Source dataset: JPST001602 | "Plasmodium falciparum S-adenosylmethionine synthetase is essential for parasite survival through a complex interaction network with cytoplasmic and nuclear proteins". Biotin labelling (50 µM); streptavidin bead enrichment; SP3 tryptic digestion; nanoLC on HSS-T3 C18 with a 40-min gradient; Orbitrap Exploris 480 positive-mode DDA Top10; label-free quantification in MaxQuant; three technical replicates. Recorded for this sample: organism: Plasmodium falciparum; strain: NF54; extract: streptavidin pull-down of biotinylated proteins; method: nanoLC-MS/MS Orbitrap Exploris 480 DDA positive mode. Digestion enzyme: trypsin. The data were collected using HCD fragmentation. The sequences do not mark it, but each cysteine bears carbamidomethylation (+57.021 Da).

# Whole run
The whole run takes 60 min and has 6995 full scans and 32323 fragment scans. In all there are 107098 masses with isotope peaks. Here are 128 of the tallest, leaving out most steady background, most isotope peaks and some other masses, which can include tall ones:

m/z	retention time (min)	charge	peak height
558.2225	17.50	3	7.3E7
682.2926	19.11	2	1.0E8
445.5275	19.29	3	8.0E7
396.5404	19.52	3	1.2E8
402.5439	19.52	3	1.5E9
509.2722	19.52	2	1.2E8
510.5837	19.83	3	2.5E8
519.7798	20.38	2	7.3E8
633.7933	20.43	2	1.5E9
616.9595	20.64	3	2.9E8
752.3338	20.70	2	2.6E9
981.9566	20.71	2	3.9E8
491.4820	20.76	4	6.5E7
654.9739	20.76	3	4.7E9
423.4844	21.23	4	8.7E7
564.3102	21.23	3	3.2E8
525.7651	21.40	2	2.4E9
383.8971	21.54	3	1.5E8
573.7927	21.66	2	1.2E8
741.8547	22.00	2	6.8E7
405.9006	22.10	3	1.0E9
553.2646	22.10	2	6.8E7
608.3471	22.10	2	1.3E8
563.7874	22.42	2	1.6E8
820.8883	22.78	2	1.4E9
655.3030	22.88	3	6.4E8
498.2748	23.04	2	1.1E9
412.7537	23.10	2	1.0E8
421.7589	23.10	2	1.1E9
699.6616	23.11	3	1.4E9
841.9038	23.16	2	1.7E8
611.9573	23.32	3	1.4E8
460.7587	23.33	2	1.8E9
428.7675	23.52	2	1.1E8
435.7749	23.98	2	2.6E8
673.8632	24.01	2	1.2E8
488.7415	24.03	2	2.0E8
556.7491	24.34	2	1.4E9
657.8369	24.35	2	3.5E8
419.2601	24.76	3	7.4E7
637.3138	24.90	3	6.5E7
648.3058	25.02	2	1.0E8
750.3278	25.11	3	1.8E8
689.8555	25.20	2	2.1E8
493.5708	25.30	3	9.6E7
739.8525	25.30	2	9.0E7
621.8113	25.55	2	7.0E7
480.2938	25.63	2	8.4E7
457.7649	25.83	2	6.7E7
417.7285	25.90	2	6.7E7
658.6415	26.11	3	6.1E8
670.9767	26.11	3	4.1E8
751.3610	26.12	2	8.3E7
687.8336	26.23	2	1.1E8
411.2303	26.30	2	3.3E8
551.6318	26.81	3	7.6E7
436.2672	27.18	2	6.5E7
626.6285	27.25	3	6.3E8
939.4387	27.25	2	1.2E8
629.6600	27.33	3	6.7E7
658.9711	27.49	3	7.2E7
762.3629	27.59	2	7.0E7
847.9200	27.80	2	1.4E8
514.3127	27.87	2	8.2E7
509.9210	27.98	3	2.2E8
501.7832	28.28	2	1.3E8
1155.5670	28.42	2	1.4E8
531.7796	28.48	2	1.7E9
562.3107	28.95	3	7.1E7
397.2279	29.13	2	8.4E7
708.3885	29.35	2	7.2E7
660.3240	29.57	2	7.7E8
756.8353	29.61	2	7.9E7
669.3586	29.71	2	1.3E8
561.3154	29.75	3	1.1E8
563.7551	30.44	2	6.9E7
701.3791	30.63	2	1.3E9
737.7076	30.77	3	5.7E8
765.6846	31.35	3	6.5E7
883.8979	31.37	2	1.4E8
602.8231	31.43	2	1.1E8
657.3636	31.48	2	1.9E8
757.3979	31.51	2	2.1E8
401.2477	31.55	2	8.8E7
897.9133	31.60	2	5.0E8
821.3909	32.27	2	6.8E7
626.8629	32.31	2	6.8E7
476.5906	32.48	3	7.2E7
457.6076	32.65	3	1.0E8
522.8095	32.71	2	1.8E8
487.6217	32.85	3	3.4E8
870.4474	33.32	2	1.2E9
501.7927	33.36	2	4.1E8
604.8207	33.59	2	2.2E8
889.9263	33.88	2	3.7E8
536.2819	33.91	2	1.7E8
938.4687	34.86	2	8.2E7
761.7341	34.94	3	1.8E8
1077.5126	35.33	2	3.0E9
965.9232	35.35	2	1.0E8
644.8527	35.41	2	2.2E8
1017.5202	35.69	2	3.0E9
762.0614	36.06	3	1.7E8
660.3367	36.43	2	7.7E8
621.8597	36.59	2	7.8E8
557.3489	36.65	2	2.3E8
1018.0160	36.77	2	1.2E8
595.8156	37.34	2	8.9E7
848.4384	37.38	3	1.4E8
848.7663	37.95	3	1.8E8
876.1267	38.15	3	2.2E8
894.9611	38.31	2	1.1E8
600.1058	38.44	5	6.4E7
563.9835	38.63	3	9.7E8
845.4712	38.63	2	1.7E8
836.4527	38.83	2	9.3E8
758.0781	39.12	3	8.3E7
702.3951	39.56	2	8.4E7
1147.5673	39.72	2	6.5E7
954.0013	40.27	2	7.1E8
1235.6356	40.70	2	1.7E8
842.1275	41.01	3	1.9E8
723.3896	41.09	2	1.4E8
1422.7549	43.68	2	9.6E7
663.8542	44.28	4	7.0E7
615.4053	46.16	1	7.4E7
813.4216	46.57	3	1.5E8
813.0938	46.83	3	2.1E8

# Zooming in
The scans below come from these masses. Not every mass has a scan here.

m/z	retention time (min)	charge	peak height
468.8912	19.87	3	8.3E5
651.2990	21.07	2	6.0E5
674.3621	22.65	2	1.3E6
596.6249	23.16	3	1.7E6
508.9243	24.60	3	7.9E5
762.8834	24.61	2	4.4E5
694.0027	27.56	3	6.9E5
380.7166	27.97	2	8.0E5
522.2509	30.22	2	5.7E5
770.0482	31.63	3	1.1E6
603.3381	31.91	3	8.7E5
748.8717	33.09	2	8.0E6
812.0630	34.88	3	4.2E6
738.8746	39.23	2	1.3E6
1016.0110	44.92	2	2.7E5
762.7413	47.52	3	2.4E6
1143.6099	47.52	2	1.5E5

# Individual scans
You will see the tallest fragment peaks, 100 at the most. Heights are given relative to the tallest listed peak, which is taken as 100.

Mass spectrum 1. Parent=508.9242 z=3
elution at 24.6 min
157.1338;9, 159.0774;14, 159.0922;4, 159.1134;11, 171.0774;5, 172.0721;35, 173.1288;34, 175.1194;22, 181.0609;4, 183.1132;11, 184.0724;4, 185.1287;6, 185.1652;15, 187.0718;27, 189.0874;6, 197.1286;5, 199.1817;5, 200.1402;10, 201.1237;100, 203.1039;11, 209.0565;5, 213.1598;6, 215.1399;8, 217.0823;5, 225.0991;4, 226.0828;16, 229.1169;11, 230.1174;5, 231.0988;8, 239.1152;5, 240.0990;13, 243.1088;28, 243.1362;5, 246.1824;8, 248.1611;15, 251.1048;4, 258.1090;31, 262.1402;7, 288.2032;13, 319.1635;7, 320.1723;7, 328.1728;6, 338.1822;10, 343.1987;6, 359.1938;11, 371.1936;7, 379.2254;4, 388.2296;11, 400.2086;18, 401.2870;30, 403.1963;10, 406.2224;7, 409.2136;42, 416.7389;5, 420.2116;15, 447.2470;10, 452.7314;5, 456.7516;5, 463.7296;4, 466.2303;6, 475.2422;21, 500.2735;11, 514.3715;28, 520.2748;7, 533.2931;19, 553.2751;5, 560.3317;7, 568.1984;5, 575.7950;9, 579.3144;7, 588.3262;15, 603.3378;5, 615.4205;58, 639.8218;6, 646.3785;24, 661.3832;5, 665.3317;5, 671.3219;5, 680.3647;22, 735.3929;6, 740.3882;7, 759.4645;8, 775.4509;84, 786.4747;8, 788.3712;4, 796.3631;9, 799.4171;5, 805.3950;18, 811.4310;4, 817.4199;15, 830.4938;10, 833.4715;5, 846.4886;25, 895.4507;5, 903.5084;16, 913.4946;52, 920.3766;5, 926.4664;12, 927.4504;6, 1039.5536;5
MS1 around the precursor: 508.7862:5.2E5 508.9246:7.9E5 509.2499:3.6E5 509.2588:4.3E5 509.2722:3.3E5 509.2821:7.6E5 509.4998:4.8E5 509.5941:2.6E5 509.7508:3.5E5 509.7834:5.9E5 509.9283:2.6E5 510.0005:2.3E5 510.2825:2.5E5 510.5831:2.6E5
Annotation:
246.1824 → y2 +VK
603.3378 → y5 +DEI
740.3882 → y6 +H
811.4310 → y7 +A
406.2224 → y7++
926.4664 → y8 +D
463.7296 → y8++
1039.5536 → y9 +I
520.2748 → y9++
229.1169 → b2 +DL
575.7950 → y10-NH3++
639.8218 → y11-H2O++
201.1237 → a2
Peptide: DLEQIDAHDEIVK
Reliability: 90%
Probable second peptide in the scan: NGACTIILR (2+), giving b2 172.0721, y1 175.1194, b3 243.1088, y2 288.2032, y3 401.2870, y4 514.3715, y5 615.4205, y6 775.4509, y7 846.4886, y8 903.5084

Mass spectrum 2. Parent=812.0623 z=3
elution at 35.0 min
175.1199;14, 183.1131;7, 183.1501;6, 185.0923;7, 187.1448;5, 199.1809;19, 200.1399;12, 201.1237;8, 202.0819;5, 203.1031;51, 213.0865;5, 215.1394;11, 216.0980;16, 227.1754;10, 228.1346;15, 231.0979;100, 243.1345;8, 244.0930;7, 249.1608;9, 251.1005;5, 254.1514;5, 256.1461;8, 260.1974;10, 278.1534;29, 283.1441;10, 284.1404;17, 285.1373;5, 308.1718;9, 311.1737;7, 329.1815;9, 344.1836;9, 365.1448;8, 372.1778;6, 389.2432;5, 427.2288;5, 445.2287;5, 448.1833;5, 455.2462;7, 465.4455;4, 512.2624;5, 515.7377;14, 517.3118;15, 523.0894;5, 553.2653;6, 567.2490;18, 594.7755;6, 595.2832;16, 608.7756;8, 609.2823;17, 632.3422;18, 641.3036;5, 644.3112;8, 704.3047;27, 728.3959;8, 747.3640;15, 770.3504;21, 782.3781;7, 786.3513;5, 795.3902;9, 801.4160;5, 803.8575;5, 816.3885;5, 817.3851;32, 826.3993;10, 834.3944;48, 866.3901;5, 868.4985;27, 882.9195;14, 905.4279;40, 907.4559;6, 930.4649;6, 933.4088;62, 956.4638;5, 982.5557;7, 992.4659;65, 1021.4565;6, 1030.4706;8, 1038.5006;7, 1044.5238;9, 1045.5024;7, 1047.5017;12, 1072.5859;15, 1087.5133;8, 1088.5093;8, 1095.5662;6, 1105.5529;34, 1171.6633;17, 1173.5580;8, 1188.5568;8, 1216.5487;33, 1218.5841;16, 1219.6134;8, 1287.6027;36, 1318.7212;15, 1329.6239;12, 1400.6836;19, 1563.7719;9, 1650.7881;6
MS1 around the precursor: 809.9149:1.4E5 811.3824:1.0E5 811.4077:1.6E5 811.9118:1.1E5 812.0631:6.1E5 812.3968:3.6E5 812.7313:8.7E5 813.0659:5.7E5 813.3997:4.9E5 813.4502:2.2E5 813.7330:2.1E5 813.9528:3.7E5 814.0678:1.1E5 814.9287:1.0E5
Annotation:
175.1199 → y1 +R
389.2432 → y3 +TI
517.3118 → y4 +Q
632.3422 → y5 +D
747.3640 → y6 +D
834.3944 → y7 +S
905.4279 → y8 +A
992.4659 → y9 +S
1105.5529 → y10 +L
228.1346 → b2 +VQ
512.2624 → b4 +FH
641.3036 → b5 +E
770.3504 → b6 +E
933.4088 → b7 +Y
1030.4706 → b8 +P
515.7377 → b8++
1216.5487 → b9 +W
608.7756 → b9++
1329.6239 → b10 +I
816.3885 → y7-H2O
1088.5093 → y10-NH3
200.1399 → a2
1188.5568 → a9
Peptide: VQFHEEYPWILSASDDQTIR
Reliability: 99%

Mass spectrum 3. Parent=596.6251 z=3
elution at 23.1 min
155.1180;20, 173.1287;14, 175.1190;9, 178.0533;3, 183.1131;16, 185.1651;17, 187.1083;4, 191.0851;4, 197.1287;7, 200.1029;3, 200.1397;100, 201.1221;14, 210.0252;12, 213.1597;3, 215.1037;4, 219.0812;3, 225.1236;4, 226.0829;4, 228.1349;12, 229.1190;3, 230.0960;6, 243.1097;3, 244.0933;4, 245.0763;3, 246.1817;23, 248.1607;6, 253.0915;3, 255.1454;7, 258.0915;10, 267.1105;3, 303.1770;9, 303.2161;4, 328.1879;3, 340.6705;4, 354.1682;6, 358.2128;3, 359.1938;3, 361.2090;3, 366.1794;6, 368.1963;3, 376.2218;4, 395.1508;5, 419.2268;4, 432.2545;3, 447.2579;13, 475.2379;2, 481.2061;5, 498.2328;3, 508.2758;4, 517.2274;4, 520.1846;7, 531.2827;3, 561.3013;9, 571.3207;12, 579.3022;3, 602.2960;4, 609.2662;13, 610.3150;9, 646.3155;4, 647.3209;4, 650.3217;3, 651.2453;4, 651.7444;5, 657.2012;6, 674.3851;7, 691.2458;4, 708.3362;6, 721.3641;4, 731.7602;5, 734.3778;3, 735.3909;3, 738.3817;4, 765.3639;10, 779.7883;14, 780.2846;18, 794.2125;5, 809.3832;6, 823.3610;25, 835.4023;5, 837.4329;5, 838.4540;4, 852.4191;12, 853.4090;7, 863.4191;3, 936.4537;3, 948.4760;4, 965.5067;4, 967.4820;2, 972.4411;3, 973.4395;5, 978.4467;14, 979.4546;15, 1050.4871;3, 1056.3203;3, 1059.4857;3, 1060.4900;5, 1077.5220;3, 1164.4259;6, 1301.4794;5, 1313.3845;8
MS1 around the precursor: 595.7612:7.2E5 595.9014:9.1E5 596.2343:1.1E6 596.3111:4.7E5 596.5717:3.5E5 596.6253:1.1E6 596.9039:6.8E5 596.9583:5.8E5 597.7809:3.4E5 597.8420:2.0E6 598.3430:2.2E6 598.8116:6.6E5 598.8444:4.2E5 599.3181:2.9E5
Annotation:
248.1607 → y2 +TK
376.2218 → y3 +Q
447.2579 → y4 +A
610.3150 → y5 +Y
738.3817 → y6 +Q
852.4191 → y7 +N
965.5067 → y8 +I
229.1190 → b2 +DI
366.1794 → b3 +H
481.2061 → b4 +D
609.2662 → b5 +Q
708.3362 → b6 +V
823.3610 → b7 +D
936.4537 → b8 +I
1050.4871 → b9 +N
358.2128 → y3-H2O
359.1938 → y3-NH3
721.3641 → y6-NH3
835.4023 → y7-NH3
948.4760 → y8-NH3
517.2274 → b9-NH3++
201.1221 → a2
328.1879 → internal VDI
Peptide: DIHDQVDINQYAQTK
Reliability: 99%

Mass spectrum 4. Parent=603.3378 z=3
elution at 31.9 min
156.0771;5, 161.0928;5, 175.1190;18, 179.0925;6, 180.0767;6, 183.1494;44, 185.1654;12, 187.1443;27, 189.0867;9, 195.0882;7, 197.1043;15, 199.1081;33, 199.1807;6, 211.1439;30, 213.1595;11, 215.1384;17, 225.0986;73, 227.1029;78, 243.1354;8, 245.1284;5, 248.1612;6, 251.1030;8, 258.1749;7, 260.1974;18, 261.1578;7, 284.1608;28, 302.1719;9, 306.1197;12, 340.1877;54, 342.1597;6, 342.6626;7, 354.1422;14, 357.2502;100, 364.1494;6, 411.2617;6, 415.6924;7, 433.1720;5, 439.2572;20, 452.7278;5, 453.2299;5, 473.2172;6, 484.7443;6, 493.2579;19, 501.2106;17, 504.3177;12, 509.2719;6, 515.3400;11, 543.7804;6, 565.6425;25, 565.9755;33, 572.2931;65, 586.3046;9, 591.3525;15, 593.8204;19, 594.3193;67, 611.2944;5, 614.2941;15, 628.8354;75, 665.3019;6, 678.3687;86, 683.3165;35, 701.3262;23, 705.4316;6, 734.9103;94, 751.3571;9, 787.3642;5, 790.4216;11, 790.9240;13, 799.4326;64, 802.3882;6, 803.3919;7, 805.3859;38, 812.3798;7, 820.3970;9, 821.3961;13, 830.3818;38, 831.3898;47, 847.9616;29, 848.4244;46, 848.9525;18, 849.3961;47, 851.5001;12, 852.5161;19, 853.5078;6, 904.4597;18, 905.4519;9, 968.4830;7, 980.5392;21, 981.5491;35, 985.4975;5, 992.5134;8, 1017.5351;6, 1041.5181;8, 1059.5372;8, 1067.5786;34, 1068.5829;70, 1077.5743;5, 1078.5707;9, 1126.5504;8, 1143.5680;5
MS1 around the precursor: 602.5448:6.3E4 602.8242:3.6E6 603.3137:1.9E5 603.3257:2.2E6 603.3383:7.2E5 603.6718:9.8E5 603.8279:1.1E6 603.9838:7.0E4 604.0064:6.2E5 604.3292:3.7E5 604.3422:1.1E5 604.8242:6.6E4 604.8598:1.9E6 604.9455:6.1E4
Annotation:
175.1190 → y1 +R
515.3400 → y4 +ALR
258.1749 → y4++
985.4975 → y8
493.2579 → y8++
543.7804 → y9++ +T
1143.5680 → y10 +G
572.2931 → y10++
628.8354 → y11++ +I
678.3687 → y12++ +V
734.9103 → y13++ +I
799.4326 → y14++ +E
847.9616 → y15++ +P
565.6425 → y15+++
211.1439 → b2 +IP
340.1877 → b3 +E
968.4830 → y8-NH3
484.7443 → y8-NH3++
1126.5504 → y10-NH3
790.4216 → y14-H2O++
790.9240 → y14-NH3++
183.1494 → a2
439.2572 → internal PEIV
565.9755 → y15+++ isotope
Peptide: IPEIVIGTPEEDALRR
Reliability: 99%
Probable second peptide in the scan: HSEFISFPIK (2+), giving b2 225.0986, y2 260.1974, b3 354.1422, y3 357.2502, b4 501.2106, y4 504.3177, y5 591.3525, b5 614.2941, b6 701.3262, y7 851.5001, y9 1067.5786

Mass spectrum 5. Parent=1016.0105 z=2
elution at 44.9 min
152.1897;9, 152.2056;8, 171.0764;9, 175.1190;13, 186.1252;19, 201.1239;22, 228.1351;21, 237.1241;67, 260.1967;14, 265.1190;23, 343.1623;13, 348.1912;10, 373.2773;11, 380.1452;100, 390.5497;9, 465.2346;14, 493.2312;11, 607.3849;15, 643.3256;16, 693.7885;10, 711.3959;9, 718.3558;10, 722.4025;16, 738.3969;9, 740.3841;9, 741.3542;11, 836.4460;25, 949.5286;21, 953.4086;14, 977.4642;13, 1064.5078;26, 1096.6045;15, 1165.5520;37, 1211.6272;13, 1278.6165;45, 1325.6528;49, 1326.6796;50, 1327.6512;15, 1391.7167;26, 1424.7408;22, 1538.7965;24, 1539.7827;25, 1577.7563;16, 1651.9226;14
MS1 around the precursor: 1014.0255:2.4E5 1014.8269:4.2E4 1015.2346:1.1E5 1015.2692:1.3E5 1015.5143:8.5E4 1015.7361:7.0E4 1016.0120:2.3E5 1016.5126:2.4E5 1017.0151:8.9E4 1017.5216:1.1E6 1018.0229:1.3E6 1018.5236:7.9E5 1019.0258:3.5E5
Annotation:
260.1967 → y2 +LK
373.2773 → y3 +L
607.3849 → y5 +SF
722.4025 → y6 +D
836.4460 → y7 +N
949.5286 → y8 +L
1096.6045 → y9 +F
1211.6272 → y10 +D
1325.6528 → y11 +N
1424.7408 → y12 +V
1538.7965 → y13 +N
265.1190 → b2 +TY
380.1452 → b3 +D
493.2312 → b4 +I
237.1241 → a2
465.2346 → a4
228.1351 → internal IN
343.1623 → internal DIN
348.1912 → internal SFL
Peptide: TYDINVNDFLNDSFLLK
Reliability: 99%

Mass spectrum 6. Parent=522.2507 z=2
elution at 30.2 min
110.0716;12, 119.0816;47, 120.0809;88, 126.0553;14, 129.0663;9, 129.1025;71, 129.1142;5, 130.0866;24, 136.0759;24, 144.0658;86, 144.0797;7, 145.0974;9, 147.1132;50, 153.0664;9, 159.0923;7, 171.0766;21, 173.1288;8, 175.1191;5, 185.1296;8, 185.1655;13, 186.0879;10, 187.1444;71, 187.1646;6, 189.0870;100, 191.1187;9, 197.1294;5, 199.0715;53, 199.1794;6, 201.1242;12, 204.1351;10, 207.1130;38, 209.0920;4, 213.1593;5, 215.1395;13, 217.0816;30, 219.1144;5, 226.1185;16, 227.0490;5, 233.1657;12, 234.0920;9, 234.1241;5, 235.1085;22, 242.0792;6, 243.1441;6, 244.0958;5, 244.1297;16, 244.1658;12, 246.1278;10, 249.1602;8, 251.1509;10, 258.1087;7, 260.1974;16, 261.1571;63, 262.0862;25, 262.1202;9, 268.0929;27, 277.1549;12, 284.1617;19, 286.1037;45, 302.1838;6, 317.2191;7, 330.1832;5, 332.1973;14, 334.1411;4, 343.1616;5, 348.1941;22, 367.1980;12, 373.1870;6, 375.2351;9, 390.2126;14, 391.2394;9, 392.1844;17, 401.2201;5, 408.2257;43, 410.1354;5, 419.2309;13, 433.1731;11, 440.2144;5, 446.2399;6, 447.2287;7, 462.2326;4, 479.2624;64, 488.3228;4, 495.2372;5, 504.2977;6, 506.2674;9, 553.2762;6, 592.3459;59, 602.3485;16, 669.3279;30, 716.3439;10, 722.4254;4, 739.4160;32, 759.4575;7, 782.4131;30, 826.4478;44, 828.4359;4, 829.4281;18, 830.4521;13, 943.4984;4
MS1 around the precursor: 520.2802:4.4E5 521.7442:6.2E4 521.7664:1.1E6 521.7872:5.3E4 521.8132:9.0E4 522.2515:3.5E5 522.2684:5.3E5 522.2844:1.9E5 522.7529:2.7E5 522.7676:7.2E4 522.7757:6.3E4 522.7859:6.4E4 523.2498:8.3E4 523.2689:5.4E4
Annotation:
147.1132 → y1 +K
260.1974 → y2 +L
391.2394 → y3 +M
506.2674 → y4 +D
669.3279 → y5 +Y
782.4131 → y6 +I
262.0862 → b2 +TC
129.1025 → y1-H2O
130.0866 → y1-NH3
234.0920 → a2
136.0759 → imm. Y
Peptide: TCIYDMLK
Reliability: 90%
Probable second peptide in the scan: DTSFLAFNK (2+), giving b2 217.0816, y2 261.1571, y3 408.2257, y4 479.2624, y5 592.3459, y6 739.4160, y7 826.4478

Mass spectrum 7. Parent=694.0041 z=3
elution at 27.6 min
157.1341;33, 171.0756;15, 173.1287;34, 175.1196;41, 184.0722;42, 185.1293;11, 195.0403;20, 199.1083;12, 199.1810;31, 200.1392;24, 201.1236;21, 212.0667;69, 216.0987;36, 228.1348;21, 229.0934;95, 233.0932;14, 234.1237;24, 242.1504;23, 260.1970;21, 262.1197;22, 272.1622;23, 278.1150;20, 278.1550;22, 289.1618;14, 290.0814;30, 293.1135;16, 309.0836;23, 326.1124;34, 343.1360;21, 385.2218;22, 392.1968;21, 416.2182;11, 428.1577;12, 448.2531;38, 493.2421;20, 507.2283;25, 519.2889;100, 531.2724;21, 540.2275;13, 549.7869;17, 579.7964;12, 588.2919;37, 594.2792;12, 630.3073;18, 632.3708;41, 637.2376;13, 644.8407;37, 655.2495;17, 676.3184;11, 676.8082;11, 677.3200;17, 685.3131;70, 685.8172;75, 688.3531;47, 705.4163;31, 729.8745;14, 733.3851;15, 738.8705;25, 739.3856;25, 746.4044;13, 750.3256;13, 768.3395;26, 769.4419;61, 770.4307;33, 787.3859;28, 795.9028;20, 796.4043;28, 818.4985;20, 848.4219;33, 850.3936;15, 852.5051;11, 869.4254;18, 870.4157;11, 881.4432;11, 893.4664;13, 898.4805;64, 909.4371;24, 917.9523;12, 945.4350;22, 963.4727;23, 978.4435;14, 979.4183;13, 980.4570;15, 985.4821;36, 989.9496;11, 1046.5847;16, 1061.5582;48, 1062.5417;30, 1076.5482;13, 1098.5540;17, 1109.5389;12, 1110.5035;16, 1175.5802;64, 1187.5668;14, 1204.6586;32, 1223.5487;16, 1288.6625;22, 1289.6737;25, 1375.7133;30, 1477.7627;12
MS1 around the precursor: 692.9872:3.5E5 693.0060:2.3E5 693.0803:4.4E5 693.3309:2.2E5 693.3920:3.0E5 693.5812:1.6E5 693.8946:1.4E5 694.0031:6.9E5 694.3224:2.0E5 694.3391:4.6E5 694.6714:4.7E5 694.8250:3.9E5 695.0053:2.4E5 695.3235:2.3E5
Annotation:
175.1196 → y1 +R
448.2531 → y4 +SSV
519.2889 → y5 +A
632.3708 → y6 +I
769.4419 → y7 +H
385.2218 → y7++
898.4805 → y8 +E
1061.5582 → y9 +Y
531.2724 → y9++
1175.5802 → y10 +N
588.2919 → y10++
1288.6625 → y11 +L
644.8407 → y11++
1375.7133 → y12 +S
688.3531 → y12++
738.8705 → y13++ +T
795.9028 → y14++ +N
869.4254 → y15++ +F
229.0934 → b2 +NN
343.1360 → b3 +N
881.4432 → y8-NH3
729.8745 → y13-H2O++
787.3859 → y14-NH3++
917.9523 → y16-NH3++
212.0667 → b2-NH3
326.1124 → b3-NH3
272.1622 → internal IAS
796.4043 → y14++ isotope
1289.6737 → y11 isotope
Peptide: NNNFNTSLNYEHIASSVR
Reliability: 99%

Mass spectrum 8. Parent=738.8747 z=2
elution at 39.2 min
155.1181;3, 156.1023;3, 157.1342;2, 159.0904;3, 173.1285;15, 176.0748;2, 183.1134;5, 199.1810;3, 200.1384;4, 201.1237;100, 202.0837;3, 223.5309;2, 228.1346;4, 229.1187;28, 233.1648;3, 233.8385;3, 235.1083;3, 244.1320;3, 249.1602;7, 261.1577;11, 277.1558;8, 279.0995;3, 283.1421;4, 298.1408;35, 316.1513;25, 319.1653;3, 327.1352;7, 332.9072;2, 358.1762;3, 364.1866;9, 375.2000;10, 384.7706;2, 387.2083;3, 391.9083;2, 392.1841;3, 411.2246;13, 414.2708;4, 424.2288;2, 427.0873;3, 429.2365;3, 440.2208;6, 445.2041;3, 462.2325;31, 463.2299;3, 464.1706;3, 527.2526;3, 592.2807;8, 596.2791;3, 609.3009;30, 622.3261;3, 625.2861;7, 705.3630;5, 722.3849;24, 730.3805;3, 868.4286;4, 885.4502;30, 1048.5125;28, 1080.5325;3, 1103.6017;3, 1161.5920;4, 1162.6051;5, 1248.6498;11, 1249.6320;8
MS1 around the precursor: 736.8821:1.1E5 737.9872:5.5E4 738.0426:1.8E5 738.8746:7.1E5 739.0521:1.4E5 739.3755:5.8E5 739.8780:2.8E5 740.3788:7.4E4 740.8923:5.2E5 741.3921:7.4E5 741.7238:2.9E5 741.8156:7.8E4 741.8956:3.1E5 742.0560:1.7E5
Annotation:
261.1577 → y2 +NK
375.2000 → y3 +N
462.2325 → y4 +S
609.3009 → y5 +F
722.3849 → y6 +I
885.4502 → y7 +Y
1048.5125 → y8 +Y
1161.5920 → y9 +L
229.1187 → b2 +DI
316.1513 → b3 +S
429.2365 → b4 +L
244.1320 → y2-NH3
358.1762 → y3-NH3
445.2041 → y4-NH3
705.3630 → y6-NH3
298.1408 → b3-H2O
411.2246 → b4-H2O
201.1237 → a2
202.0837 → internal SN
235.1083 → internal FS
249.1602 → internal LY-CO
277.1558 → internal LY
327.1352 → internal YY
364.1866 → internal SLY
440.2208 → internal LYY
527.2526 → internal SLYY
1162.6051 → y9 isotope
Peptide: DISLYYIFSNNK
Reliability: 99%

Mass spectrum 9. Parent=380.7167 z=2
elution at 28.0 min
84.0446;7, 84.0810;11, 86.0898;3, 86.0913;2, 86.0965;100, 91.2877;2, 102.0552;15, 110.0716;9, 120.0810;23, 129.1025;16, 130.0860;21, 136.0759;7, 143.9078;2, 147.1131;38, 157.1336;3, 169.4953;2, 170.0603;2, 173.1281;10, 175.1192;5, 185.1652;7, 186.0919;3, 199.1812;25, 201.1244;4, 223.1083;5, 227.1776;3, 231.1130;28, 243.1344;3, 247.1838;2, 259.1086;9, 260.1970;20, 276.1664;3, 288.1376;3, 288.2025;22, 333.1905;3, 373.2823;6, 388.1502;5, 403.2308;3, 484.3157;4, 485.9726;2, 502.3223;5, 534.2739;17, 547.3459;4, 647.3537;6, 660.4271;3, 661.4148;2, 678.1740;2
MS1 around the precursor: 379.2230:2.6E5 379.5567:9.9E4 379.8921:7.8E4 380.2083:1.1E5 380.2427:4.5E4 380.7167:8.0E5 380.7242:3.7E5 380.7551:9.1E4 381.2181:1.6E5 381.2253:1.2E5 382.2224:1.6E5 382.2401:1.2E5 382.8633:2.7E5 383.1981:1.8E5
Annotation:
147.1131 → y1 +K
260.1970 → y2 +L
373.2823 → y3 +L
502.3223 → y4 +E
259.1086 → b3 +GSN
388.1502 → b4 +E
129.1025 → y1-H2O
130.0860 → y1-NH3
484.3157 → y4-H2O
231.1130 → a3
199.1812 → internal LL-CO
227.1776 → internal LL
243.1344 → internal EL
84.0446 → imm. E-H2O
84.0810 → imm. K-NH3
86.0965 → imm. L/I
102.0552 → imm. E
Peptide: GSNELLK
Reliability: 55%

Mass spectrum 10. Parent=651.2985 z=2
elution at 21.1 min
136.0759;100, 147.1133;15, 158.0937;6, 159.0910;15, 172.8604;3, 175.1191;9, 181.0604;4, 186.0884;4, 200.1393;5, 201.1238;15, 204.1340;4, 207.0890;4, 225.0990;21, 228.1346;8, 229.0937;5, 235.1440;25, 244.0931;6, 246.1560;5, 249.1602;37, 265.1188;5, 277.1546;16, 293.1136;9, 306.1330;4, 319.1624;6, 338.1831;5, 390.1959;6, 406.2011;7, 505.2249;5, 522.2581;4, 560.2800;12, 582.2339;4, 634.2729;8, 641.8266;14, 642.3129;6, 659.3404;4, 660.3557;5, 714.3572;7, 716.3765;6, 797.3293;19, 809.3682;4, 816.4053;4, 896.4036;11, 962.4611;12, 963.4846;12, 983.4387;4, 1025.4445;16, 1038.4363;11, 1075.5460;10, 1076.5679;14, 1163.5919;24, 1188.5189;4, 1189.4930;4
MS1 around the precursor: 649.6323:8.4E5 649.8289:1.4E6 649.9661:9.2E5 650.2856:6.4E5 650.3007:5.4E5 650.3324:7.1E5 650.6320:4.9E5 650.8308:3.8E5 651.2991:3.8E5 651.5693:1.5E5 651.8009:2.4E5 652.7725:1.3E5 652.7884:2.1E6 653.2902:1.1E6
Annotation:
147.1133 → y1 +K
390.1959 → y3 +NE
505.2249 → y4 +D
634.2729 → y5 +E
797.3293 → y6 +Y
896.4036 → y7 +V
1025.4445 → y8 +E
1188.5189 → y9 +Y
277.1546 → b2 +LY
406.2011 → b3 +E
249.1602 → a2
244.0931 → internal NE
265.1188 → internal YE-CO
293.1136 → internal YE
136.0759 → imm. Y
Peptide: LYEVYEDNEK
Reliability: 99%

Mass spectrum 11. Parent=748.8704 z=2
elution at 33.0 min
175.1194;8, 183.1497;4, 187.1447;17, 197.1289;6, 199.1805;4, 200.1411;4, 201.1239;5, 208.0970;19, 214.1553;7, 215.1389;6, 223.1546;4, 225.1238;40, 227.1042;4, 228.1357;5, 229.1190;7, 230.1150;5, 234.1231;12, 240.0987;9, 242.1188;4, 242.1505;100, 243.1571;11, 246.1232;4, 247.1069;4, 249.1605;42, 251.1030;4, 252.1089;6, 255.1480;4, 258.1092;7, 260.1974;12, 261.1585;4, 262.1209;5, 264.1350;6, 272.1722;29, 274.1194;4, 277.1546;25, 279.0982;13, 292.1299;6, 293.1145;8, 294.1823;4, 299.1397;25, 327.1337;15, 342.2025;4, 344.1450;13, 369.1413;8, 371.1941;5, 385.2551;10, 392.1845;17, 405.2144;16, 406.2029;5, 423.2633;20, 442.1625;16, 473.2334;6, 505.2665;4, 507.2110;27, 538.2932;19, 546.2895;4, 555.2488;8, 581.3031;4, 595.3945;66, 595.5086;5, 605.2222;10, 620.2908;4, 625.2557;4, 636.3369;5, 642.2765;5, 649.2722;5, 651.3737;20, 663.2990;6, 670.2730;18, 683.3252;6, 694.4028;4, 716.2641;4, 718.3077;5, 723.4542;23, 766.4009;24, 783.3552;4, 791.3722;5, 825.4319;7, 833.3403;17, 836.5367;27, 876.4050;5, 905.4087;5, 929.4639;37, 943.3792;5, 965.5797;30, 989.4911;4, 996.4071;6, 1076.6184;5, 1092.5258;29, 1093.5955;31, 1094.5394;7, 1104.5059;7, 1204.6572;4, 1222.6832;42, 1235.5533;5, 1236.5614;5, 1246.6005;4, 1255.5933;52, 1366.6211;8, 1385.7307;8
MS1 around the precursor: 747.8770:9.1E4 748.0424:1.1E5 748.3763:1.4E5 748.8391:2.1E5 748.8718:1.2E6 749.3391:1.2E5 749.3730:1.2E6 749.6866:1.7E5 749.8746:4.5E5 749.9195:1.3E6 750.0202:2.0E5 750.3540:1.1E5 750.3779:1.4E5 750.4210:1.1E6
Annotation:
260.1974 → y2 +IK
423.2633 → y3 +Y
538.2932 → y4 +D
651.3737 → y5 +L
766.4009 → y6 +D
929.4639 → y7 +Y
1092.5258 → y8 +Y
1255.5933 → y9 +Y
242.1505 → b2 +LQ
405.2144 → b3 +Y
1366.6211 → y10-NH3
683.3252 → y10-H2O++
225.1238 → b2-NH3
214.1553 → a2
344.1450 → internal DLD
392.1845 → internal YDL
442.1625 → internal YYD
505.2665 → internal LDYI
507.2110 → internal YDLD
555.2488 → internal YYDL
605.2222 → internal YYYD
Peptide: LQYYYDLDYIK
Reliability: 99%

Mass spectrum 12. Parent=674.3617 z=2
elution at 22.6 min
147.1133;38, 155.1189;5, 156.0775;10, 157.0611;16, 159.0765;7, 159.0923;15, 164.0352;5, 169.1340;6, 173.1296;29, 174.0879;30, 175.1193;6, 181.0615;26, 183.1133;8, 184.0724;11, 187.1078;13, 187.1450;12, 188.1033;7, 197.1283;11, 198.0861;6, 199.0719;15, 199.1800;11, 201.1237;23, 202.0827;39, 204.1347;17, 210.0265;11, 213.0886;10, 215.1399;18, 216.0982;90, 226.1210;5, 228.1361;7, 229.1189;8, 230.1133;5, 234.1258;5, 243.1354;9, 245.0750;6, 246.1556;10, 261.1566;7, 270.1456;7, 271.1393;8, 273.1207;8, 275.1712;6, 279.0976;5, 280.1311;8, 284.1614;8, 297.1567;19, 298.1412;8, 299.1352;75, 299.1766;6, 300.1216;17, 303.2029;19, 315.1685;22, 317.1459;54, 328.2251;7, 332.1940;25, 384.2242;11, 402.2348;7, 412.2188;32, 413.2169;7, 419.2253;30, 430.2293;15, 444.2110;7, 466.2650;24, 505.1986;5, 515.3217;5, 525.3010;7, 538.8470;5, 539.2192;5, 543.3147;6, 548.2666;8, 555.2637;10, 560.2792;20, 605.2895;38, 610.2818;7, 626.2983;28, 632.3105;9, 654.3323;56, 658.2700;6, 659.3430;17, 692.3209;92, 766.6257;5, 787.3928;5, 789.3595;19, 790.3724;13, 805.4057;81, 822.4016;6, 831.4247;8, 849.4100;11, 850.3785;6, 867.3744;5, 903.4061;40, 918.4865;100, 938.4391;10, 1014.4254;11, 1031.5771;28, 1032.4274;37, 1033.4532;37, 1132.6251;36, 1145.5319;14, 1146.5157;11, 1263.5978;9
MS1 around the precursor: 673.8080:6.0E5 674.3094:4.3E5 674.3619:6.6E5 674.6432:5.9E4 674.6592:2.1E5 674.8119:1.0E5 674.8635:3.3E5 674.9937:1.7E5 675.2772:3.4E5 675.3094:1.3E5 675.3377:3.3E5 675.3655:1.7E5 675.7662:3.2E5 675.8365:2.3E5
Annotation:
147.1133 → y1 +K
204.1347 → y2 +G
275.1712 → y3 +A
332.1940 → y4 +G
419.2253 → y5 +S
548.2666 → y6 +E
605.2895 → y7 +G
692.3209 → y8 +S
805.4057 → y9 +I
918.4865 → y10 +L
1031.5771 → y11 +I
1132.6251 → y12 +T
216.0982 → b2 +SQ
317.1459 → b3 +T
430.2293 → b4 +I
543.3147 → b5 +L
187.1078 → y2-NH3
315.1685 → y4-NH3
787.3928 → y9-H2O
198.0861 → b2-H2O
199.0719 → b2-NH3
299.1352 → b3-H2O
300.1216 → b3-NH3
412.2188 → b4-H2O
525.3010 → b5-H2O
188.1033 → a2
402.2348 → a4
515.3217 → a5
173.1296 → internal IS-CO
183.1133 → internal IS-H2O
187.1450 → internal TI-CO
197.1283 → internal TI-H2O
201.1237 → internal IS
215.1399 → internal TI
230.1133 → internal QT
273.1207 → internal SGAG
328.2251 → internal TIL
Peptide: SQTILISGESGAGK
Reliability: 99%
Probable second peptide in the scan: NSLENYCYGVK (2+), giving b2 202.0827, y3 303.2029, b4 444.2110, y4 466.2650, y5 626.2983, y6 789.3595, y7 903.4061, y9 1145.5319

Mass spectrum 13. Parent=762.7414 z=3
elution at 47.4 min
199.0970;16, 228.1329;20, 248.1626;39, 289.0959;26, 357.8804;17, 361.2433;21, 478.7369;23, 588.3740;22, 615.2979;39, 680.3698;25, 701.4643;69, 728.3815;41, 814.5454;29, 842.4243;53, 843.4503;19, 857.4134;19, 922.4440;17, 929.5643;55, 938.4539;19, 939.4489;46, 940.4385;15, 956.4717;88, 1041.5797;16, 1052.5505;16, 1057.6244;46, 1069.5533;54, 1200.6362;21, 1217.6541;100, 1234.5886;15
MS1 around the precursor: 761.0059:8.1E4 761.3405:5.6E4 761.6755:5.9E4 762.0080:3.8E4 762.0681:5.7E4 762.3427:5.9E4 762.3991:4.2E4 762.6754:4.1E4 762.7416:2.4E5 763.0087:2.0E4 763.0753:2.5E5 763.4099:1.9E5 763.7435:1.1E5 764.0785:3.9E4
Annotation:
248.1626 → y2 +TK
361.2433 → y3 +L
588.3740 → y5 +NL
814.5454 → y7 +IL
929.5643 → y8 +D
1057.6244 → y9 +Q
1217.6541 → y10 +C
615.2979 → b5
728.3815 → b6 +L
842.4243 → b7 +N
956.4717 → b8 +N
478.7369 → b8++
1069.5533 → b9 +I
1200.6362 → y10-NH3
938.4539 → b8-H2O
939.4489 → b8-NH3
228.1329 → internal LN
289.0959 → internal CQ
Peptide: KVEEELNNICQDILNLLTK
Reliability: 99%

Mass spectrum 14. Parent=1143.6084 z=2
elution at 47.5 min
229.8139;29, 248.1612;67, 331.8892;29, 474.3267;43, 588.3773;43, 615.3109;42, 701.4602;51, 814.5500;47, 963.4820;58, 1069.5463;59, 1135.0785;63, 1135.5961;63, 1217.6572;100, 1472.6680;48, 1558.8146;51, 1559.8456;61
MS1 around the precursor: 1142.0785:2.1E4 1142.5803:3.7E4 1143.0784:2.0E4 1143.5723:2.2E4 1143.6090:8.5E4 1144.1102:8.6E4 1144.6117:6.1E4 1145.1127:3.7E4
Same neutral mass as scan 13, in a different charge state and at about the same time. Recurring here: that scan's b9, y2, y5, y7 and y10.
Annotation:
248.1612 → y2 +TK
474.3267 → y4 +LL
588.3773 → y5 +N
701.4602 → y6 +L
814.5500 → y7 +I
1217.6572 → y10 +CQD
1558.8146 → y13 +NNI
1069.5463 → b9
1472.6680 → b12 +CQD
963.4820 → b16++
1135.0785 → parent-NH3++
Peptide: KVEEELNNICQDILNLLTK
Reliability: 90%

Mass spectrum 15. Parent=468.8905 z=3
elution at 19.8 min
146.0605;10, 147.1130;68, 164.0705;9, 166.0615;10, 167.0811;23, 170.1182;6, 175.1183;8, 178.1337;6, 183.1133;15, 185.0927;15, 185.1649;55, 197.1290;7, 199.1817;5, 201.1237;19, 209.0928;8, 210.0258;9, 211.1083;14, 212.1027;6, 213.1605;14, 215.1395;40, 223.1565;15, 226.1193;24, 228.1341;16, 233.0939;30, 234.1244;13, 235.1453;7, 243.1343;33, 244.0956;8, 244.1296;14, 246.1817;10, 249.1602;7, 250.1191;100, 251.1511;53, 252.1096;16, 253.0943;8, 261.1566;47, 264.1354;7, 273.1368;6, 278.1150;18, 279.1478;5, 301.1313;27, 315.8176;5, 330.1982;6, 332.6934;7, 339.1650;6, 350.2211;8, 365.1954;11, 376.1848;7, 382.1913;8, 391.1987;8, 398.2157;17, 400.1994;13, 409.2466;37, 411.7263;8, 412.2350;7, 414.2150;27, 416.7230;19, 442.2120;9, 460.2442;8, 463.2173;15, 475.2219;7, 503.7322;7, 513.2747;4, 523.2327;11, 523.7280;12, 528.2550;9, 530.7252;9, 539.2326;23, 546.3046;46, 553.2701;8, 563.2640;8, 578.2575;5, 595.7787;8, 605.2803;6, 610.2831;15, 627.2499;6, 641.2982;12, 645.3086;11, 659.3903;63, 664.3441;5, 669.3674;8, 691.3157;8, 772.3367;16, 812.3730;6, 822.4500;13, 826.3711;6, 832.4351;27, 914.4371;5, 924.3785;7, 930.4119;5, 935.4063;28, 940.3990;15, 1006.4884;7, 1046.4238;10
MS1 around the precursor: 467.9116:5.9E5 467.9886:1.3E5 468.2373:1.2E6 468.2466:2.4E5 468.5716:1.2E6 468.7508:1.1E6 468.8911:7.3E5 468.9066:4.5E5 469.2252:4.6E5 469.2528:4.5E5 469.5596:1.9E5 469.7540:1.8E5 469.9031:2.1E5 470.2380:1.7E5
Annotation:
147.1130 → y1 +K
261.1566 → y2 +N
398.2157 → y3 +H
641.2982 → y5 +QD
772.3367 → y6 +M
935.4063 → y7 +Y
243.1343 → b2 +LE
244.1296 → y2-NH3
523.2327 → y8-H2O++
523.7280 → y8-NH3++
215.1395 → a2
463.2173 → parent-NH3+++
Peptide: LEVQYMQDHNK
Reliability: 98%
Probable second peptide in the scan: NYLHYVK (2+), giving y2 246.1817, b2 278.1150, b3 391.1987, y3 409.2466, b4 528.2550, y4 546.3046, y5 659.3903, y6 822.4500

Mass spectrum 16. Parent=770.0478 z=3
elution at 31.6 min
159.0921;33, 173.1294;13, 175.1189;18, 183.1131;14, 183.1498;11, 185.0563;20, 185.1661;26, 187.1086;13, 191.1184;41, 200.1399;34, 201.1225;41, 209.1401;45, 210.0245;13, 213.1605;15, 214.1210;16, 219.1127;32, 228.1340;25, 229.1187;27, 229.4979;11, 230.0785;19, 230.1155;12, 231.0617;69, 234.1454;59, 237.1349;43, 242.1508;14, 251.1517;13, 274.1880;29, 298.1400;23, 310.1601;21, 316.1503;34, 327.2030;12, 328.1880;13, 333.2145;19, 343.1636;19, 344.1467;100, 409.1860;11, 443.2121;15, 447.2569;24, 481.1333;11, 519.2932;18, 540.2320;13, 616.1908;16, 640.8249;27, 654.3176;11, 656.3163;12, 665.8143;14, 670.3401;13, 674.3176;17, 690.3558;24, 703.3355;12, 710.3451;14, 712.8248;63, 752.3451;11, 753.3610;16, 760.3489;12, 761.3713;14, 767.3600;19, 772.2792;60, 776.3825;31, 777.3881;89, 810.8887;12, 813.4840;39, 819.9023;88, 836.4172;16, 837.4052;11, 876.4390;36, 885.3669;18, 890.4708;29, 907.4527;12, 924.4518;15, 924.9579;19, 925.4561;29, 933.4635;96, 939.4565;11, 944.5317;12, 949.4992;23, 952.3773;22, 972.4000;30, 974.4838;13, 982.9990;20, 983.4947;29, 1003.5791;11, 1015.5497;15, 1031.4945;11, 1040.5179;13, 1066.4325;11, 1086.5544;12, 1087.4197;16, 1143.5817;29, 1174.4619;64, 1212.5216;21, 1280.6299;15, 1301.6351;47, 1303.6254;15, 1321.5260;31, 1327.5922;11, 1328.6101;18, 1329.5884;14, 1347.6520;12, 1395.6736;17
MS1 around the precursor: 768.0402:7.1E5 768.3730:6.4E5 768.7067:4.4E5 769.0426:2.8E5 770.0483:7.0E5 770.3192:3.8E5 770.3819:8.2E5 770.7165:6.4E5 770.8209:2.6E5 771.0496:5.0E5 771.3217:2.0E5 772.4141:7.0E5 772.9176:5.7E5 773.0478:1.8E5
Annotation:
234.1454 → y2 +SK
333.2145 → y3 +V
519.2932 → y4 +W
836.4172 → y7 +TSE
949.4992 → y8 +L
1086.5544 → y9 +H
1143.5817 → y10 +G
1280.6299 → y11 +H
640.8249 → y11++
1395.6736 → y12 +D
776.3825 → y14++ +GV
819.9023 → y15++ +S
876.4390 → y16++ +L
933.4635 → y17++ +N
982.9990 → y18++ +V
231.0617 → b2 +N[Deamidated]D
344.1467 → b3 +L
443.2121 → b4 +V
670.3401 → b6 +NL
810.8887 → y15-H2O++
924.4518 → y17-H2O++
924.9579 → y17-NH3++
974.4838 → y18-NH3++
540.2320 → b5-NH3
316.1503 → a3
327.2030 → internal LVN
328.1880 → internal DLV
409.1860 → internal GVDH
159.0921 → imm. W
925.4561 → y17-NH3++ isotope
983.4947 → y18++ isotope
Peptide: N[Deamidated]DLVNLSGVDHGHLTSEWVSK
Reliability: 95%

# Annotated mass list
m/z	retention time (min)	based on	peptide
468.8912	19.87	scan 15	LEVQYMQDHNK
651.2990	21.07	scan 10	LYEVYEDNEK
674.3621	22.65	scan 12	SQTILISGESGAGK
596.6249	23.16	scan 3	DIHDQVDINQYAQTK
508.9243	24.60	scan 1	DLEQIDAHDEIVK
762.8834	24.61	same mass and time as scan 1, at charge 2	DLEQIDAHDEIVK
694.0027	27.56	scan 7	NNNFNTSLNYEHIASSVR
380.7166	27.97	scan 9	GSNELLK (uncertain)
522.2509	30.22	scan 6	TCIYDMLK
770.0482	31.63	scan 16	N[Deamidated]DLVNLSGVDHGHLTSEWVSK
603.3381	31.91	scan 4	IPEIVIGTPEEDALRR
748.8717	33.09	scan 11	LQYYYDLDYIK
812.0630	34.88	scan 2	VQFHEEYPWILSASDDQTIR
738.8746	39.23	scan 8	DISLYYIFSNNK
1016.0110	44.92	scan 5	TYDINVNDFLNDSFLLK
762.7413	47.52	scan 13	KVEEELNNICQDILNLLTK
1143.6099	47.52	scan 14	KVEEELNNICQDILNLLTK